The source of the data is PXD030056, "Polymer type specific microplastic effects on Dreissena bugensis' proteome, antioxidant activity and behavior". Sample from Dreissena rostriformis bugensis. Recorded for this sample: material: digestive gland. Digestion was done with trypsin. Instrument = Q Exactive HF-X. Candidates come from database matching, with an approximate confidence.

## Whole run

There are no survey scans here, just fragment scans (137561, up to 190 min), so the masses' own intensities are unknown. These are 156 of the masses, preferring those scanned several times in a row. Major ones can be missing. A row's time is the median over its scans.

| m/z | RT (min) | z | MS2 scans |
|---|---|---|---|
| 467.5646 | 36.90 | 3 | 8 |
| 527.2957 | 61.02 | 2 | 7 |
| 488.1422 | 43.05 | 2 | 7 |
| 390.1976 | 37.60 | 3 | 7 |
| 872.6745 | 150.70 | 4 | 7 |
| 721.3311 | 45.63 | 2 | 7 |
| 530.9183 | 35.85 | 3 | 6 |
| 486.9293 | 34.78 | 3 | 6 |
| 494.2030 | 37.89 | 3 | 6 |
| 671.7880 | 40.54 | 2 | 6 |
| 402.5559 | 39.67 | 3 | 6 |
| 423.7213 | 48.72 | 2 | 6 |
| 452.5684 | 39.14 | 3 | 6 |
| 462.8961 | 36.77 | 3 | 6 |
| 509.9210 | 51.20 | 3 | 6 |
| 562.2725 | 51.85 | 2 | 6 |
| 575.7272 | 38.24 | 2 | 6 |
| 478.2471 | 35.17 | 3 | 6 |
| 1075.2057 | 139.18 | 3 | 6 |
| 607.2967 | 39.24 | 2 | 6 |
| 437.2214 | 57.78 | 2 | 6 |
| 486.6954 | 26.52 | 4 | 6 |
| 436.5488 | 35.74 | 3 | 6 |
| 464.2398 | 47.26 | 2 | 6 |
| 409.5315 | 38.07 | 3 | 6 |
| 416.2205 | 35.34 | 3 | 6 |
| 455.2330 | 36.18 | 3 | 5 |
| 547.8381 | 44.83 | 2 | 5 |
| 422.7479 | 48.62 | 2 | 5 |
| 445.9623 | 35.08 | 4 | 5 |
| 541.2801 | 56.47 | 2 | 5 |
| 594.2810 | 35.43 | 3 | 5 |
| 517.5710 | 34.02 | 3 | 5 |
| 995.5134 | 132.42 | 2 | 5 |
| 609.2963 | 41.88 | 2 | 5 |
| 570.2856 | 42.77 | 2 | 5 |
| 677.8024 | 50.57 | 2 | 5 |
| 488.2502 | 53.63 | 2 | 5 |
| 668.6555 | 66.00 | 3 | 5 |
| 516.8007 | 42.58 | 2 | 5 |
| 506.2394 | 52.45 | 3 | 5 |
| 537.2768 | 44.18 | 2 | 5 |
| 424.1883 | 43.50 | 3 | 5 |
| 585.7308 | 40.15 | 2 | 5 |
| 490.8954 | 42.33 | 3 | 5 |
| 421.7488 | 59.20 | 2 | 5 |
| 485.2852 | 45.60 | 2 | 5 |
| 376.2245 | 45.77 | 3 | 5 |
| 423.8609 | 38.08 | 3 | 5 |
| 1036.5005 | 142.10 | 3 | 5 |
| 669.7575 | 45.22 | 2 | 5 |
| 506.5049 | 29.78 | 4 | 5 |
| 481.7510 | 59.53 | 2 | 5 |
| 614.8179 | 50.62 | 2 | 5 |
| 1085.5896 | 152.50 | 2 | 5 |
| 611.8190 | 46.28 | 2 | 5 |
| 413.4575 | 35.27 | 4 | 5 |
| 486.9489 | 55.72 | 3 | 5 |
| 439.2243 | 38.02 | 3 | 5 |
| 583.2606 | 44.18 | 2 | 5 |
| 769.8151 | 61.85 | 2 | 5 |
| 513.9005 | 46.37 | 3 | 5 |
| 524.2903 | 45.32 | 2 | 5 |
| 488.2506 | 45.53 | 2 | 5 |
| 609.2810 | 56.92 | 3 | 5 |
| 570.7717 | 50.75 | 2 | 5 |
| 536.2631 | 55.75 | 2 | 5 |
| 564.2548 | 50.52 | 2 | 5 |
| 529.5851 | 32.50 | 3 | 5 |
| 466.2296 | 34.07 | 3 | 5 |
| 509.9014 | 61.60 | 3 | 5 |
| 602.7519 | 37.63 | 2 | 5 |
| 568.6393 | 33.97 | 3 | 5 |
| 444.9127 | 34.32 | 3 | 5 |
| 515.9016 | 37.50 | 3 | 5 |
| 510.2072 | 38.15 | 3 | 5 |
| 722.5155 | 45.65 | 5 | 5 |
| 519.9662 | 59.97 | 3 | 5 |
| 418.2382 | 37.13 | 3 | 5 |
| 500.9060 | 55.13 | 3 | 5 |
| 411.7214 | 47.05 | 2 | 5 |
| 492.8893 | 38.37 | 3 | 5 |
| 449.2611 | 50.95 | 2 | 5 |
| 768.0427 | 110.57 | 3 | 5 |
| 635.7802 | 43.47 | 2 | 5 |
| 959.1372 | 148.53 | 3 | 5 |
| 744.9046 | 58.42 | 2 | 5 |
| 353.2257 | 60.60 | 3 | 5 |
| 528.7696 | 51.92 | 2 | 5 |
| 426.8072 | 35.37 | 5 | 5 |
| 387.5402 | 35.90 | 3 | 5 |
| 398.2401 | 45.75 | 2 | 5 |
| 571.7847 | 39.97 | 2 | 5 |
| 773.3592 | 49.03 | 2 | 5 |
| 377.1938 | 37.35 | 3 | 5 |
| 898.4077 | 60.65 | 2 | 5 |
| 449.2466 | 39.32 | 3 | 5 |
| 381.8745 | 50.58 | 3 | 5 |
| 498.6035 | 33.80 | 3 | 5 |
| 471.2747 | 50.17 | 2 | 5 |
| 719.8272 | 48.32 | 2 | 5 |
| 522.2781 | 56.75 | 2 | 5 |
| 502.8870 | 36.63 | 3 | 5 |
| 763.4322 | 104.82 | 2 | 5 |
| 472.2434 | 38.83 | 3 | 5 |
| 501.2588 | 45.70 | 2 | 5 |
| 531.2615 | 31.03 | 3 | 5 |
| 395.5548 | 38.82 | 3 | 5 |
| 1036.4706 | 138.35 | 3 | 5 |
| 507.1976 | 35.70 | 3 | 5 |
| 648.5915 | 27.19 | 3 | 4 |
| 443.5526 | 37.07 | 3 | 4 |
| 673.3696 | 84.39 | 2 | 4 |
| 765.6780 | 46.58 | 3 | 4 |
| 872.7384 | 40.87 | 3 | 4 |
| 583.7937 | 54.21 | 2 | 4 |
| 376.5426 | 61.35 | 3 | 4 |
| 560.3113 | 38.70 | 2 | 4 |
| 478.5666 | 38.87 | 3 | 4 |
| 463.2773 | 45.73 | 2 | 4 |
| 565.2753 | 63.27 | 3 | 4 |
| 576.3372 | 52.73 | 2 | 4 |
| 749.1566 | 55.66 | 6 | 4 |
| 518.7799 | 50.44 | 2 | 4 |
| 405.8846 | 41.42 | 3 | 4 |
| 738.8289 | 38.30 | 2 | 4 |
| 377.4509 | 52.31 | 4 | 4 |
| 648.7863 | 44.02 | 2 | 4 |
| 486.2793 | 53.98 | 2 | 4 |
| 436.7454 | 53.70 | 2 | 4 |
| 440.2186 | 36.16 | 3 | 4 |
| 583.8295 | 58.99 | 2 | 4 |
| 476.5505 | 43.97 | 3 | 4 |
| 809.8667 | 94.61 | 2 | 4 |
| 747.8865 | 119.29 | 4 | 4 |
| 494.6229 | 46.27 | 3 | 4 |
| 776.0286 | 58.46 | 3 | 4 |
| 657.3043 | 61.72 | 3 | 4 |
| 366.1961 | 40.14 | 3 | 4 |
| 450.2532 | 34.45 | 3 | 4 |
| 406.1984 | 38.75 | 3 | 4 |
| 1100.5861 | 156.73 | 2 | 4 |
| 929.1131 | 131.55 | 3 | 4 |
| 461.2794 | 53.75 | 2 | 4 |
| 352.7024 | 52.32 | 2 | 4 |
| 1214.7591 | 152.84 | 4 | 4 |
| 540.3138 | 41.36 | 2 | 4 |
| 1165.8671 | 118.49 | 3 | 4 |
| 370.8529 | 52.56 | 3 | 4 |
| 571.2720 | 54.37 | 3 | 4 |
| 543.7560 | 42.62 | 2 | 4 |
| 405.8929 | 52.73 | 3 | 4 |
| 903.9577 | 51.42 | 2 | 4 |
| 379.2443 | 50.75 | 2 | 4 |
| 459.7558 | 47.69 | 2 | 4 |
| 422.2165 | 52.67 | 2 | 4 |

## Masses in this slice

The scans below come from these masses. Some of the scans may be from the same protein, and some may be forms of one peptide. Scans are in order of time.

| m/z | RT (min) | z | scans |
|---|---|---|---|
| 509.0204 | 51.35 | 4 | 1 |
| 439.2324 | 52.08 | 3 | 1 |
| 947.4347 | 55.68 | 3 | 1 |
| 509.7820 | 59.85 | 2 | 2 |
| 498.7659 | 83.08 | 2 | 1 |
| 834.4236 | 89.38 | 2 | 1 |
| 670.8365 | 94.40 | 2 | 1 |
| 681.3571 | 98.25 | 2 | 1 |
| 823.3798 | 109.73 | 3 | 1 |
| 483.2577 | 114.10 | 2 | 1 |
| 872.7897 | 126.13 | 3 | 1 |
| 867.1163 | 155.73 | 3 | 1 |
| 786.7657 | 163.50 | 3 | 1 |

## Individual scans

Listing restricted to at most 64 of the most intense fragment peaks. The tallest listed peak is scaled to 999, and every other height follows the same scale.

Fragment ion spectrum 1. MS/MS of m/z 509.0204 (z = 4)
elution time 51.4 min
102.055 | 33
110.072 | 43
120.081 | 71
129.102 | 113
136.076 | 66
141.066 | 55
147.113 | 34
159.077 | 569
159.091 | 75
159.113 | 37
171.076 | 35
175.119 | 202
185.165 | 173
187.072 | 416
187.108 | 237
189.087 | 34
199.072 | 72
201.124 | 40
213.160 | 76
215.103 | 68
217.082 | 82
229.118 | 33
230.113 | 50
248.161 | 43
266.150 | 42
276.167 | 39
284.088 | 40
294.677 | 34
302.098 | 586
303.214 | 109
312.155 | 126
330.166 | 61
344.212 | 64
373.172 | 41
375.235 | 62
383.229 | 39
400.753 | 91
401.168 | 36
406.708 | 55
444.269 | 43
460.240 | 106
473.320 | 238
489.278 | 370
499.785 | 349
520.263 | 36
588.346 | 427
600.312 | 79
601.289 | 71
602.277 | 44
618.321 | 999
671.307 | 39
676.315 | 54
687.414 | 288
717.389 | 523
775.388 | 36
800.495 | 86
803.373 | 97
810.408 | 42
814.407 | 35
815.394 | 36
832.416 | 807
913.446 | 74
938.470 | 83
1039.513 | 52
Hits: {"SEPEISFEPKSVLKSEPK at M+2": "40%"}
Ions assigned: y(1) 147.113, y(3)++ 187.108, y(4) 460.240, y(5) 588.346, y(5)++ 294.677, y(7) 800.495, y(7)++ 400.753, y(8)++ 444.269, b(2) 217.082, y(1)-H2O 129.102, b(2)-H2O 199.072, a(2) 189.087, imm. E 102.055, imm. F 120.081

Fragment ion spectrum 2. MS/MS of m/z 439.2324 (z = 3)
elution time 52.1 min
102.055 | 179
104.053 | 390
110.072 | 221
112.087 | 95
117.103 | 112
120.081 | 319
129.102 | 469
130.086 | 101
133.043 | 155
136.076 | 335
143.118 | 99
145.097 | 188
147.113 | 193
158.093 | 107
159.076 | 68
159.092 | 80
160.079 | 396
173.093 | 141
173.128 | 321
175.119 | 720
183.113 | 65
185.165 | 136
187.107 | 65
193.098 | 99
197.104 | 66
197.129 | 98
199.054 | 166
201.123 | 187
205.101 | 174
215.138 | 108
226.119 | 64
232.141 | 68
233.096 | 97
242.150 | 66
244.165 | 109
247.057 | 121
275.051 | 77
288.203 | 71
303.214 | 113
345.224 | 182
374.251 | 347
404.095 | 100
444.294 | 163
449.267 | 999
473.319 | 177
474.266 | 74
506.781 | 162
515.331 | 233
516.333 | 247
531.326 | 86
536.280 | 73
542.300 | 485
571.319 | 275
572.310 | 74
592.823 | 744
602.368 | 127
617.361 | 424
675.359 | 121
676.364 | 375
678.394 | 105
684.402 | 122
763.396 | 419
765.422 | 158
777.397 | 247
Hits: {"MTADGRLPVAER": "99%"}
Ions assigned: y(1) 175.119, y(4) 474.266, y(5) 571.319, y(6) 684.402, y(8)++ 449.267, y(9)++ 506.781, y(10)++ 542.300, y(11)++ 592.823, b(2) 233.096, y(1)-NH3 158.093, a(2) 205.101, imm. E 102.055, imm. M 104.053, imm. R-NH3 112.087

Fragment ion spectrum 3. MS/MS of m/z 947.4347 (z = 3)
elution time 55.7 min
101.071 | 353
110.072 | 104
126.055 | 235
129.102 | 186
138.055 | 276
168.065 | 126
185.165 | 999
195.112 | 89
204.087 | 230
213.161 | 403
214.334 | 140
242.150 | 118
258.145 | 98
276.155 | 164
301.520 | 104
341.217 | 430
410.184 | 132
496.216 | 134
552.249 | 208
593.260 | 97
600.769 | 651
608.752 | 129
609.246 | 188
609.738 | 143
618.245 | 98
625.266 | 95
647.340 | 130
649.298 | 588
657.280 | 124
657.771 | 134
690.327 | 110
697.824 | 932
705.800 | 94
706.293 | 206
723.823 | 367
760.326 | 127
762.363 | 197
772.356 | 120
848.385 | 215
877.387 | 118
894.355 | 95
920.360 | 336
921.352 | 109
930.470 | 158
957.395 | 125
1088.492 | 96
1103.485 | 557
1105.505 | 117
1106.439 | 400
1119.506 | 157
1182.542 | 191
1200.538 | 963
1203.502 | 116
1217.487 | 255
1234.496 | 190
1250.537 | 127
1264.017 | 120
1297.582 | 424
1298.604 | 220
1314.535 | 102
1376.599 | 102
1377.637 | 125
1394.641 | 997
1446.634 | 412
Hits: no peptide assigned

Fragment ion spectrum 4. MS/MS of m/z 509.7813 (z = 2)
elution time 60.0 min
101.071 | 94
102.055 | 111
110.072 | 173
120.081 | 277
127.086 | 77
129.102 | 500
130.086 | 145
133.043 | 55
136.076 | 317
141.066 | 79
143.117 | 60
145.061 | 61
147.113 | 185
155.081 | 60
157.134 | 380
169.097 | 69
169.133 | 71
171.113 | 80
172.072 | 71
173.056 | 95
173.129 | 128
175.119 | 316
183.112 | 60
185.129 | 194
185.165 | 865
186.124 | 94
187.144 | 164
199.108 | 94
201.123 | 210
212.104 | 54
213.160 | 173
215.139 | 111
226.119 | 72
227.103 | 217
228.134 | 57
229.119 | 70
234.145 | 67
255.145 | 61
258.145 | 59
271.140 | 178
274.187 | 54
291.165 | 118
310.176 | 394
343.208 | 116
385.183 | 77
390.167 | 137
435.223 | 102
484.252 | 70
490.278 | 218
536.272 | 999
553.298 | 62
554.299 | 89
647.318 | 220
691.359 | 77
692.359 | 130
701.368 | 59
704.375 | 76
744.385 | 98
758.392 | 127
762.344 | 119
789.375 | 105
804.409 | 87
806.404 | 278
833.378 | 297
Hits: {"VINGVPEYK": "85%"}
Ions assigned: y(1) 147.113, y(2) 310.176, y(4) 536.272, y(6) 692.359, y(7) 806.404, b(2) 213.160, y(1)-H2O 129.102, y(1)-NH3 130.086, y(7)-NH3 789.375, a(2) 185.165, int(NGV) 271.140, int(PEY) 390.167, imm. E 102.055, imm. Y 136.076

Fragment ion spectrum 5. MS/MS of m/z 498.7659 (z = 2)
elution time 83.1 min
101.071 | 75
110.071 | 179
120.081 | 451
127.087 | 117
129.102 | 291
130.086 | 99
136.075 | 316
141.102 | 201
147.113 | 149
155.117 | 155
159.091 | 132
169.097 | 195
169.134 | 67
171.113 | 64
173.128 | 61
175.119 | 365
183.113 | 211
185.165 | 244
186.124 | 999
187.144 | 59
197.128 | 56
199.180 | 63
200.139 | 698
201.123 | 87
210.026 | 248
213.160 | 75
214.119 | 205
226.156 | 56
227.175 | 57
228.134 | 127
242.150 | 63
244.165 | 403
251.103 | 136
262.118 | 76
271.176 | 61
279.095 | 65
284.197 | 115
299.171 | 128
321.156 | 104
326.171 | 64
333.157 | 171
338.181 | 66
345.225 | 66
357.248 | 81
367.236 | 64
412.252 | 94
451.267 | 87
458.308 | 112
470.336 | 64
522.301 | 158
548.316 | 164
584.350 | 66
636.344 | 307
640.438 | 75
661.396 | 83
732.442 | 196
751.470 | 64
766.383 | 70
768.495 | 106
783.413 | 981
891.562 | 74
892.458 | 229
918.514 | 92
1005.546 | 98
Hits: {"NVFNAIYR": "99%"}
Ions assigned: y(1) 175.119, y(2) 338.181, y(3) 451.267, y(4) 522.301, y(5) 636.344, y(6) 783.413, b(2) 214.119, y(2)-NH3 321.156, y(6)-NH3 766.383, a(2) 186.124, int(NAI) 299.171, int(FNA) 333.157, imm. F 120.081, imm. Y 136.075

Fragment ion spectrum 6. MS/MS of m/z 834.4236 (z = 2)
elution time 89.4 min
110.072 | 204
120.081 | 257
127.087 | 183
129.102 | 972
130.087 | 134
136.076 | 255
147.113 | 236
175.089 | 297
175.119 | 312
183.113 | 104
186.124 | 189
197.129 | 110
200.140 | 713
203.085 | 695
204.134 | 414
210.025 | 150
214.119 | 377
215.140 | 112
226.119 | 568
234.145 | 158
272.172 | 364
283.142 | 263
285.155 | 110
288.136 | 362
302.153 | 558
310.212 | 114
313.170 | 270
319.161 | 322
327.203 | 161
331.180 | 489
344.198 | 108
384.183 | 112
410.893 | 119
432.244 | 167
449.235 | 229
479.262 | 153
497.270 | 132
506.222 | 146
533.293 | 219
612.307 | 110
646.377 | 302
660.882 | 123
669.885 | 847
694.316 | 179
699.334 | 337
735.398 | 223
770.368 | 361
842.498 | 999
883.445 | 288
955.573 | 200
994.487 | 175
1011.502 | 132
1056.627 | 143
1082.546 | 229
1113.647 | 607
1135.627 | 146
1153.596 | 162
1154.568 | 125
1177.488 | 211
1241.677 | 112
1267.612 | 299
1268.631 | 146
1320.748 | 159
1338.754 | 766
Hits: {"AMVVNAAQLASYSQSK": "99%"}
Ions assigned: y(1) 147.113, y(2) 234.145, y(4) 449.235, y(5) 612.307, y(6) 699.334, y(7) 770.368, y(8) 883.445, y(9) 1011.502, y(10) 1082.546, y(11) 1153.596, y(12) 1267.612, b(2) 203.085, b(3) 302.153, y(1)-H2O 129.102, y(1)-NH3 130.087, y(3)-H2O 344.198, y(9)-NH3 994.487, a(2) 175.089, int(VNA) 285.155, imm. Y 136.076

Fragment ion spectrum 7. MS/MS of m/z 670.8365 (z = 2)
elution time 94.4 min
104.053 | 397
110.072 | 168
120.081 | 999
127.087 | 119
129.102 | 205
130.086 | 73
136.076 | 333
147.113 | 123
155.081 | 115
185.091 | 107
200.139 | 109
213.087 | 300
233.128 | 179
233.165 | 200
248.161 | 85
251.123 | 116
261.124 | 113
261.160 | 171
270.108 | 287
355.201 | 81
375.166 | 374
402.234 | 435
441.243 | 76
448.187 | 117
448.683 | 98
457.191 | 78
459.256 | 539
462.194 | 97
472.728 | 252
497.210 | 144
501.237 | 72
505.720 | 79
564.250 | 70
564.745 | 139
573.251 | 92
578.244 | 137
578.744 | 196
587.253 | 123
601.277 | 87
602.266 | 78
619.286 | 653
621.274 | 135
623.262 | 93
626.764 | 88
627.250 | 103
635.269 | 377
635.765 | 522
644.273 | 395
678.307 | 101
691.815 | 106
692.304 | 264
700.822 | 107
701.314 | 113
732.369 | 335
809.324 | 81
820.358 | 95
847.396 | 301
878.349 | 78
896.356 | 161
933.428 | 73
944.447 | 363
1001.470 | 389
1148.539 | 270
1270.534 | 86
Hits: {"LFFIQAC[Carbamidomethyl]QGEK": "90%"}
Ions assigned: y(1) 147.113, y(5) 621.274, y(6) 692.304, y(7) 820.358, b(2) 261.160, y(1)-H2O 129.102, y(1)-NH3 130.086, a(2) 233.165, imm. F 120.081

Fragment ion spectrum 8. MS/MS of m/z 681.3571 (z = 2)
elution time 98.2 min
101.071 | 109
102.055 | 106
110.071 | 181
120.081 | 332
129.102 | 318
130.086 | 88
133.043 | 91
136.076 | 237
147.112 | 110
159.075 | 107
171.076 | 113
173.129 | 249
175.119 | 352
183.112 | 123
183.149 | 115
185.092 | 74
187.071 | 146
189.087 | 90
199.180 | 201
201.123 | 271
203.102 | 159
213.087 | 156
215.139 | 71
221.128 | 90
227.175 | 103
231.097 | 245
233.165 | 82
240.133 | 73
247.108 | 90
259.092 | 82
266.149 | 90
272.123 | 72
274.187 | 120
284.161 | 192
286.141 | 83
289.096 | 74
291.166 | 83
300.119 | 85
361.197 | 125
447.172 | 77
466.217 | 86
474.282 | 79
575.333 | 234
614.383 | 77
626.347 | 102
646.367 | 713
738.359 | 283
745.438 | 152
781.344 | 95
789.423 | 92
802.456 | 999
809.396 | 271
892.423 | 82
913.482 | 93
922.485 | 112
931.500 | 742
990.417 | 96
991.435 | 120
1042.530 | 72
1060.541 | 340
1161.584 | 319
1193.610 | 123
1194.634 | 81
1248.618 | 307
Hits: {"ISTEEGVATLWR": "99%"}
Ions assigned: y(1) 175.119, y(2) 361.197, y(3) 474.282, y(4) 575.333, y(5) 646.367, y(6) 745.438, y(7) 802.456, y(8) 931.500, y(9) 1060.541, y(10) 1161.584, y(11) 1248.618, b(2) 201.123, y(8)-H2O 913.482, y(9)-H2O 1042.530, b(2)-H2O 183.112, b(3)-H2O 284.161, a(2) 173.129, int(EG-CO) 159.075, int(ST-H2O) 171.076, int(EG) 187.071, int(ST) 189.087, int(TE-CO) 203.102, int(TE-H2O) 213.087, int(TL) 215.139, int(TE) 231.097, int(EE) 259.092, int(EGV) 286.141, int(STEE) 447.172, imm. E 102.055

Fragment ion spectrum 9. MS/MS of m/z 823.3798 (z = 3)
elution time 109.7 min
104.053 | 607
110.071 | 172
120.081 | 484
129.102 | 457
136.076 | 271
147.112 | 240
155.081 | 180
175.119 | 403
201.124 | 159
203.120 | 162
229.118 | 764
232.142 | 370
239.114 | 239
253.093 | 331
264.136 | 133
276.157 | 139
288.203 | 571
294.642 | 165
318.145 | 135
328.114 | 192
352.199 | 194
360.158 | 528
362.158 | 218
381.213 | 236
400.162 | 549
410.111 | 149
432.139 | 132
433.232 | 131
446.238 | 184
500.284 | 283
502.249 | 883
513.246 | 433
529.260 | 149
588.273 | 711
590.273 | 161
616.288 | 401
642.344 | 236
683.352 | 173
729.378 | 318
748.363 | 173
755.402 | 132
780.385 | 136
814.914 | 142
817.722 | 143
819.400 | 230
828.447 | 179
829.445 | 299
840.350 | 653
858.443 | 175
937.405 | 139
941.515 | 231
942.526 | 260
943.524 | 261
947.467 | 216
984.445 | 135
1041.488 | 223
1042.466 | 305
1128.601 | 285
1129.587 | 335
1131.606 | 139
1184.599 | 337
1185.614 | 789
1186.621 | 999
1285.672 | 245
Hits: {"DHFLPDDPPSVATDQTLTPDMR": "60%"}
Ions assigned: y(1) 175.119, b(2) 253.093, b(3) 400.162, b(4) 513.246, b(7) 840.350, b(8) 937.405, y(11)-NH3++ 616.288, int(PDD) 328.114, int(PPSV) 381.213, imm. M 104.053, imm. H 110.071, imm. F 120.081

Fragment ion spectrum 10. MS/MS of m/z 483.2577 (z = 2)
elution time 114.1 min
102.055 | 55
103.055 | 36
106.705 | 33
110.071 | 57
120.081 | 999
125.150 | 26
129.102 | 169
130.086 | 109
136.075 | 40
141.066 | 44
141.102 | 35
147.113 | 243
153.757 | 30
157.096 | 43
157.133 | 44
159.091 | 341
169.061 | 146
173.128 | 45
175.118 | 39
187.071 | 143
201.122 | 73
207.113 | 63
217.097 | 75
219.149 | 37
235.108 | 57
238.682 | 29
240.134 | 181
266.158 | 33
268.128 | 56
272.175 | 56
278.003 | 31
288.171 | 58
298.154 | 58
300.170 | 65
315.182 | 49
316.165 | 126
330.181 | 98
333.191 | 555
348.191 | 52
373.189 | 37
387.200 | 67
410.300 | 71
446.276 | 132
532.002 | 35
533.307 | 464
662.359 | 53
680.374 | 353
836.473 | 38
Hits: {"EGVFSLWK": "99%"}
Ions assigned: y(1) 147.113, y(2) 333.191, y(3) 446.276, y(4) 533.307, y(5) 680.374, y(7) 836.473, b(2) 187.071, y(1)-H2O 129.102, y(1)-NH3 130.086, y(2)-H2O 315.182, y(2)-NH3 316.165, y(5)-H2O 662.359, b(2)-H2O 169.061, b(3)-H2O 268.128, a(1) 102.055, int(GV) 157.096, int(SL-CO) 173.128, int(SL) 201.122, int(FS-CO) 207.113, int(FS-H2O) 217.097, int(FS) 235.108, int(LW-CO) 272.175, int(LW) 300.170, int(FSL-H2O) 330.181, int(FSL) 348.191, int(SLW) 387.200, imm. F 120.081, imm. W 159.091

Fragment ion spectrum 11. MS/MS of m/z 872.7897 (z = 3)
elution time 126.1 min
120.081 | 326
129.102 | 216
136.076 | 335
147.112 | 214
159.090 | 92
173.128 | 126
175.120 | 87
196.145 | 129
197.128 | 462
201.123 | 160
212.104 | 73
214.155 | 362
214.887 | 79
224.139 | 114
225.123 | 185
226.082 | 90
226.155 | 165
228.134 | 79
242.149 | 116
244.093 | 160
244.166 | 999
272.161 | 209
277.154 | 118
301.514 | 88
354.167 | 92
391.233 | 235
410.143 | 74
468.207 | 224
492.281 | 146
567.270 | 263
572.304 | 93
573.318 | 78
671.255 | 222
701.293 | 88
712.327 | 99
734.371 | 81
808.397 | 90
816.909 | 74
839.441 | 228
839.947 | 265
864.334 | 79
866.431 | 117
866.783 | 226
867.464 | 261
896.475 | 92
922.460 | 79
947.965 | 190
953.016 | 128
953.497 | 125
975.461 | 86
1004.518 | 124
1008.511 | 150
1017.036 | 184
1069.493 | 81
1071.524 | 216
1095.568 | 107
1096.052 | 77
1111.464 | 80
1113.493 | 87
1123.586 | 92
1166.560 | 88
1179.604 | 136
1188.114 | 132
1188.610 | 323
Hits: {"QIENVQNLPIRDDDVYLVTFPK": "90%"}
Ions assigned: y(1) 147.112, y(2) 244.166, y(3) 391.233, y(4) 492.281, y(12)++ 734.371, y(14)++ 839.441, y(16)++ 953.016, y(17)++ 1017.036, y(19)++ 1123.586, y(20)++ 1188.114, b(2) 242.149, y(1)-H2O 129.102, y(2)-H2O 226.155, b(2)-H2O 224.139, b(2)-NH3 225.123, b(3)-NH3 354.167, b(4)-NH3 468.207, b(7)-H2O 808.397, b(8)-NH3 922.460, b(15)-H2O++ 866.431, b(16)-H2O++ 947.965, a(2) 214.155, p-H2O+++ 866.783, int(VT-CO) 173.128, int(VT) 201.123, int(EN-H2O) 226.082, int(VQ) 228.134, int(EN) 244.093, int(YL) 277.154, int(PIRDDD) 712.327, imm. F 120.081, imm. Y 136.076, y(14)++ isotope 839.947, y(20)++ isotope 1188.610

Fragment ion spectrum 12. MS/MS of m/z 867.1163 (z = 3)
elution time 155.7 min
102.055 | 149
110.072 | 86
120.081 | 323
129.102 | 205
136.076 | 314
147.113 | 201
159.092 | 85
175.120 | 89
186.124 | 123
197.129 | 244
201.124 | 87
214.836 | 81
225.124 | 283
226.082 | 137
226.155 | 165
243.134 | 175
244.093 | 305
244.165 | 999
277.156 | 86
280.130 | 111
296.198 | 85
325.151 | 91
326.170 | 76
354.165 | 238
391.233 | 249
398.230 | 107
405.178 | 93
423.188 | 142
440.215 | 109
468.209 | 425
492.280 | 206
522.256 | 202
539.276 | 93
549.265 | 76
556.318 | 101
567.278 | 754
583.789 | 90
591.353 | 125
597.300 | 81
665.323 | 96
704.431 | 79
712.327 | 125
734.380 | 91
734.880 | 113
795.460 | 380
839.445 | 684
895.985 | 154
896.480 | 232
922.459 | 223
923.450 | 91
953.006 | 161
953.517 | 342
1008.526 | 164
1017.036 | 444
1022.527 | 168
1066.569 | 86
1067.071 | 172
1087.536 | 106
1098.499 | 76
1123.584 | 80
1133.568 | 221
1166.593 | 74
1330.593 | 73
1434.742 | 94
Compared with scan 11, this peptide measures about 17.02 Da lighter. Recurring here: that scan's y(2), y(3), y(4), y(12)++, y(14)++, y(16)++, y(17)++ and y(19)++. Moved by the same mass: scan 11's b(2) to 225.124.
Hits: {"[Gln->pyro-Glu]-QIENVQNLPIRDDDVYLVTFPK": "99%"}
Ions assigned: y(1) 147.113, y(2) 244.165, y(3) 391.233, y(4) 492.280, y(5) 591.353, y(6) 704.431, y(12)++ 734.380, y(14)++ 839.445, y(15)++ 895.985, y(16)++ 953.006, y(17)++ 1017.036, y(18)++ 1066.569, y(19)++ 1123.584, b(2) 225.124, b(3) 354.165, b(4) 468.209, b(5) 567.278, b(8) 922.459, y(1)-H2O 129.102, y(2)-H2O 226.155, y(17)-NH3++ 1008.526, b(5)-H2O 549.265, a(2) 197.129, a(3) 326.170, a(4) 440.215, int(VT) 201.124, int(EN-H2O) 226.082, int(IE) 243.134, int(EN) 244.093, int(YL) 277.156, int(PIRDD) 597.300, int(PIRDDD) 712.327, imm. E 102.055, imm. F 120.081, imm. Y 136.076, y(12)++ isotope 734.880, y(15)++ isotope 896.480, y(18)++ isotope 1067.071

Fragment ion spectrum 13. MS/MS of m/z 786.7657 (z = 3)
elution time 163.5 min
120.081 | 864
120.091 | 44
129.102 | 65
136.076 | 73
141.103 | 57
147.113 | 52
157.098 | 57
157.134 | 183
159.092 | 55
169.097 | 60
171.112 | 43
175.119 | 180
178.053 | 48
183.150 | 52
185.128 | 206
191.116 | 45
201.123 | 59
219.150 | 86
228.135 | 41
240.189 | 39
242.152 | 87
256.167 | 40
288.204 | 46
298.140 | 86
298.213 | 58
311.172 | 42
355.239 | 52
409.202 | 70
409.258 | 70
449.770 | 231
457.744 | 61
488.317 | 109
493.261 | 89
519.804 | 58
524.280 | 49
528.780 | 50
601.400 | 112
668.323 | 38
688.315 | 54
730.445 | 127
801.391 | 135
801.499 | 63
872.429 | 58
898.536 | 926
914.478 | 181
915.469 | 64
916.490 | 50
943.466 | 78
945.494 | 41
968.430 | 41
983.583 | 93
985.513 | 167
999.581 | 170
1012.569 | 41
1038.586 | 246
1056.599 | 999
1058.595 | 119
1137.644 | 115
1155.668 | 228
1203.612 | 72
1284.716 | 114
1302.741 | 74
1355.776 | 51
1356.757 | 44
Hits: {"ALIGC[Carbamidomethyl]TAGGLAAFVGTPAEISLIR": "99%"}
Ions assigned: y(1) 175.119, y(2) 288.204, y(4) 488.317, y(5) 601.400, y(6) 730.445, y(8) 898.536, y(8)++ 449.770, y(9) 999.581, y(10) 1056.599, y(11) 1155.668, y(12) 1302.741, b(2) 185.128, b(3) 298.213, b(4) 355.239, b(9) 801.391, b(10) 914.478, b(11) 985.513, b(13) 1203.612, y(10)-H2O 1038.586, y(10)-H2O++ 519.804, y(11)-H2O 1137.644, y(12)-H2O 1284.716, y(13)-H2O 1355.776, y(13)-NH3 1356.757, a(2) 157.134, int(VG-CO) 129.102, int(PA-CO) 141.103, int(VG) 157.098, int(PA) 169.097, int(IG) 171.112, int(IS) 201.123, int(GGL) 228.135, int(GLA) 242.152, int(LAA) 256.167, int(PAE) 298.140, imm. F 120.081

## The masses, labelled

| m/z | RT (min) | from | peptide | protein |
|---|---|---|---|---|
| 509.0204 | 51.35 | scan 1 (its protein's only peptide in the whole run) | SEPEISFEPKSVLKSEPK at M+2 (only a guess) | BTB domain-containing protein (A0A9D4MJY7), if the peptide is right (rests on one peptide) |
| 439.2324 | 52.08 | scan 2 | MTADGRLPVAER | Mitochondrial 2-oxoglutarate/malate carrier protein (A0A9D4GS61) |
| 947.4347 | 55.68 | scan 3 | unassigned | - |
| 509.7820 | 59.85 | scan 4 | VINGVPEYK | Mitochondrial 2-oxoglutarate/malate carrier protein (A0A9D4GS61) |
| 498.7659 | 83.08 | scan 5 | NVFNAIYR | Mitochondrial 2-oxoglutarate/malate carrier protein (A0A9D4GS61) |
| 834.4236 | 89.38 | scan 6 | AMVVNAAQLASYSQSK | Mitochondrial 2-oxoglutarate/malate carrier protein (A0A9D4GS61) |
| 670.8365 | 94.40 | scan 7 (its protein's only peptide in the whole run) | LFFIQAC[Carbamidomethyl]QGEK | Caspase-2 (A0A9D4EKN5) (rests on one peptide) |
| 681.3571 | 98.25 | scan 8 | ISTEEGVATLWR | Mitochondrial 2-oxoglutarate/malate carrier protein (A0A9D4GS61) |
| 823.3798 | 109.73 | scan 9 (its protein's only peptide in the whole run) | DHFLPDDPPSVATDQTLTPDMR (uncertain) | Uncharacterized protein (A0A9D4E1C1), if the peptide is right (rests on one peptide) |
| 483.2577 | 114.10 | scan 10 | EGVFSLWK | Mitochondrial 2-oxoglutarate/malate carrier protein (A0A9D4GS61) |
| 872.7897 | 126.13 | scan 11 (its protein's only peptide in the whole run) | QIENVQNLPIRDDDVYLVTFPK | Sulfotransferase domain-containing protein (A0A9D4N6A5) (rests on one peptide) |
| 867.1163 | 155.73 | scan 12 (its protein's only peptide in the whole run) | [Gln->pyro-Glu]-QIENVQNLPIRDDDVYLVTFPK | Sulfotransferase domain-containing protein (A0A9D4N6A5) (rests on one peptide) |
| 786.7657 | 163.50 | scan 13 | ALIGC[Carbamidomethyl]TAGGLAAFVGTPAEISLIR | Mitochondrial 2-oxoglutarate/malate carrier protein (A0A9D4GS61) |

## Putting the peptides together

- Scans 2, 4, 5, 6, 8, 10 and 13: 7 peptides of Mitochondrial 2-oxoglutarate/malate carrier protein (DPMN_124131, A0A9D4GS61, Dreissena polymorpha). These scans cover residues 117-152, 157-176, 185-200, 246-254 and 267-274 of its 316 residues.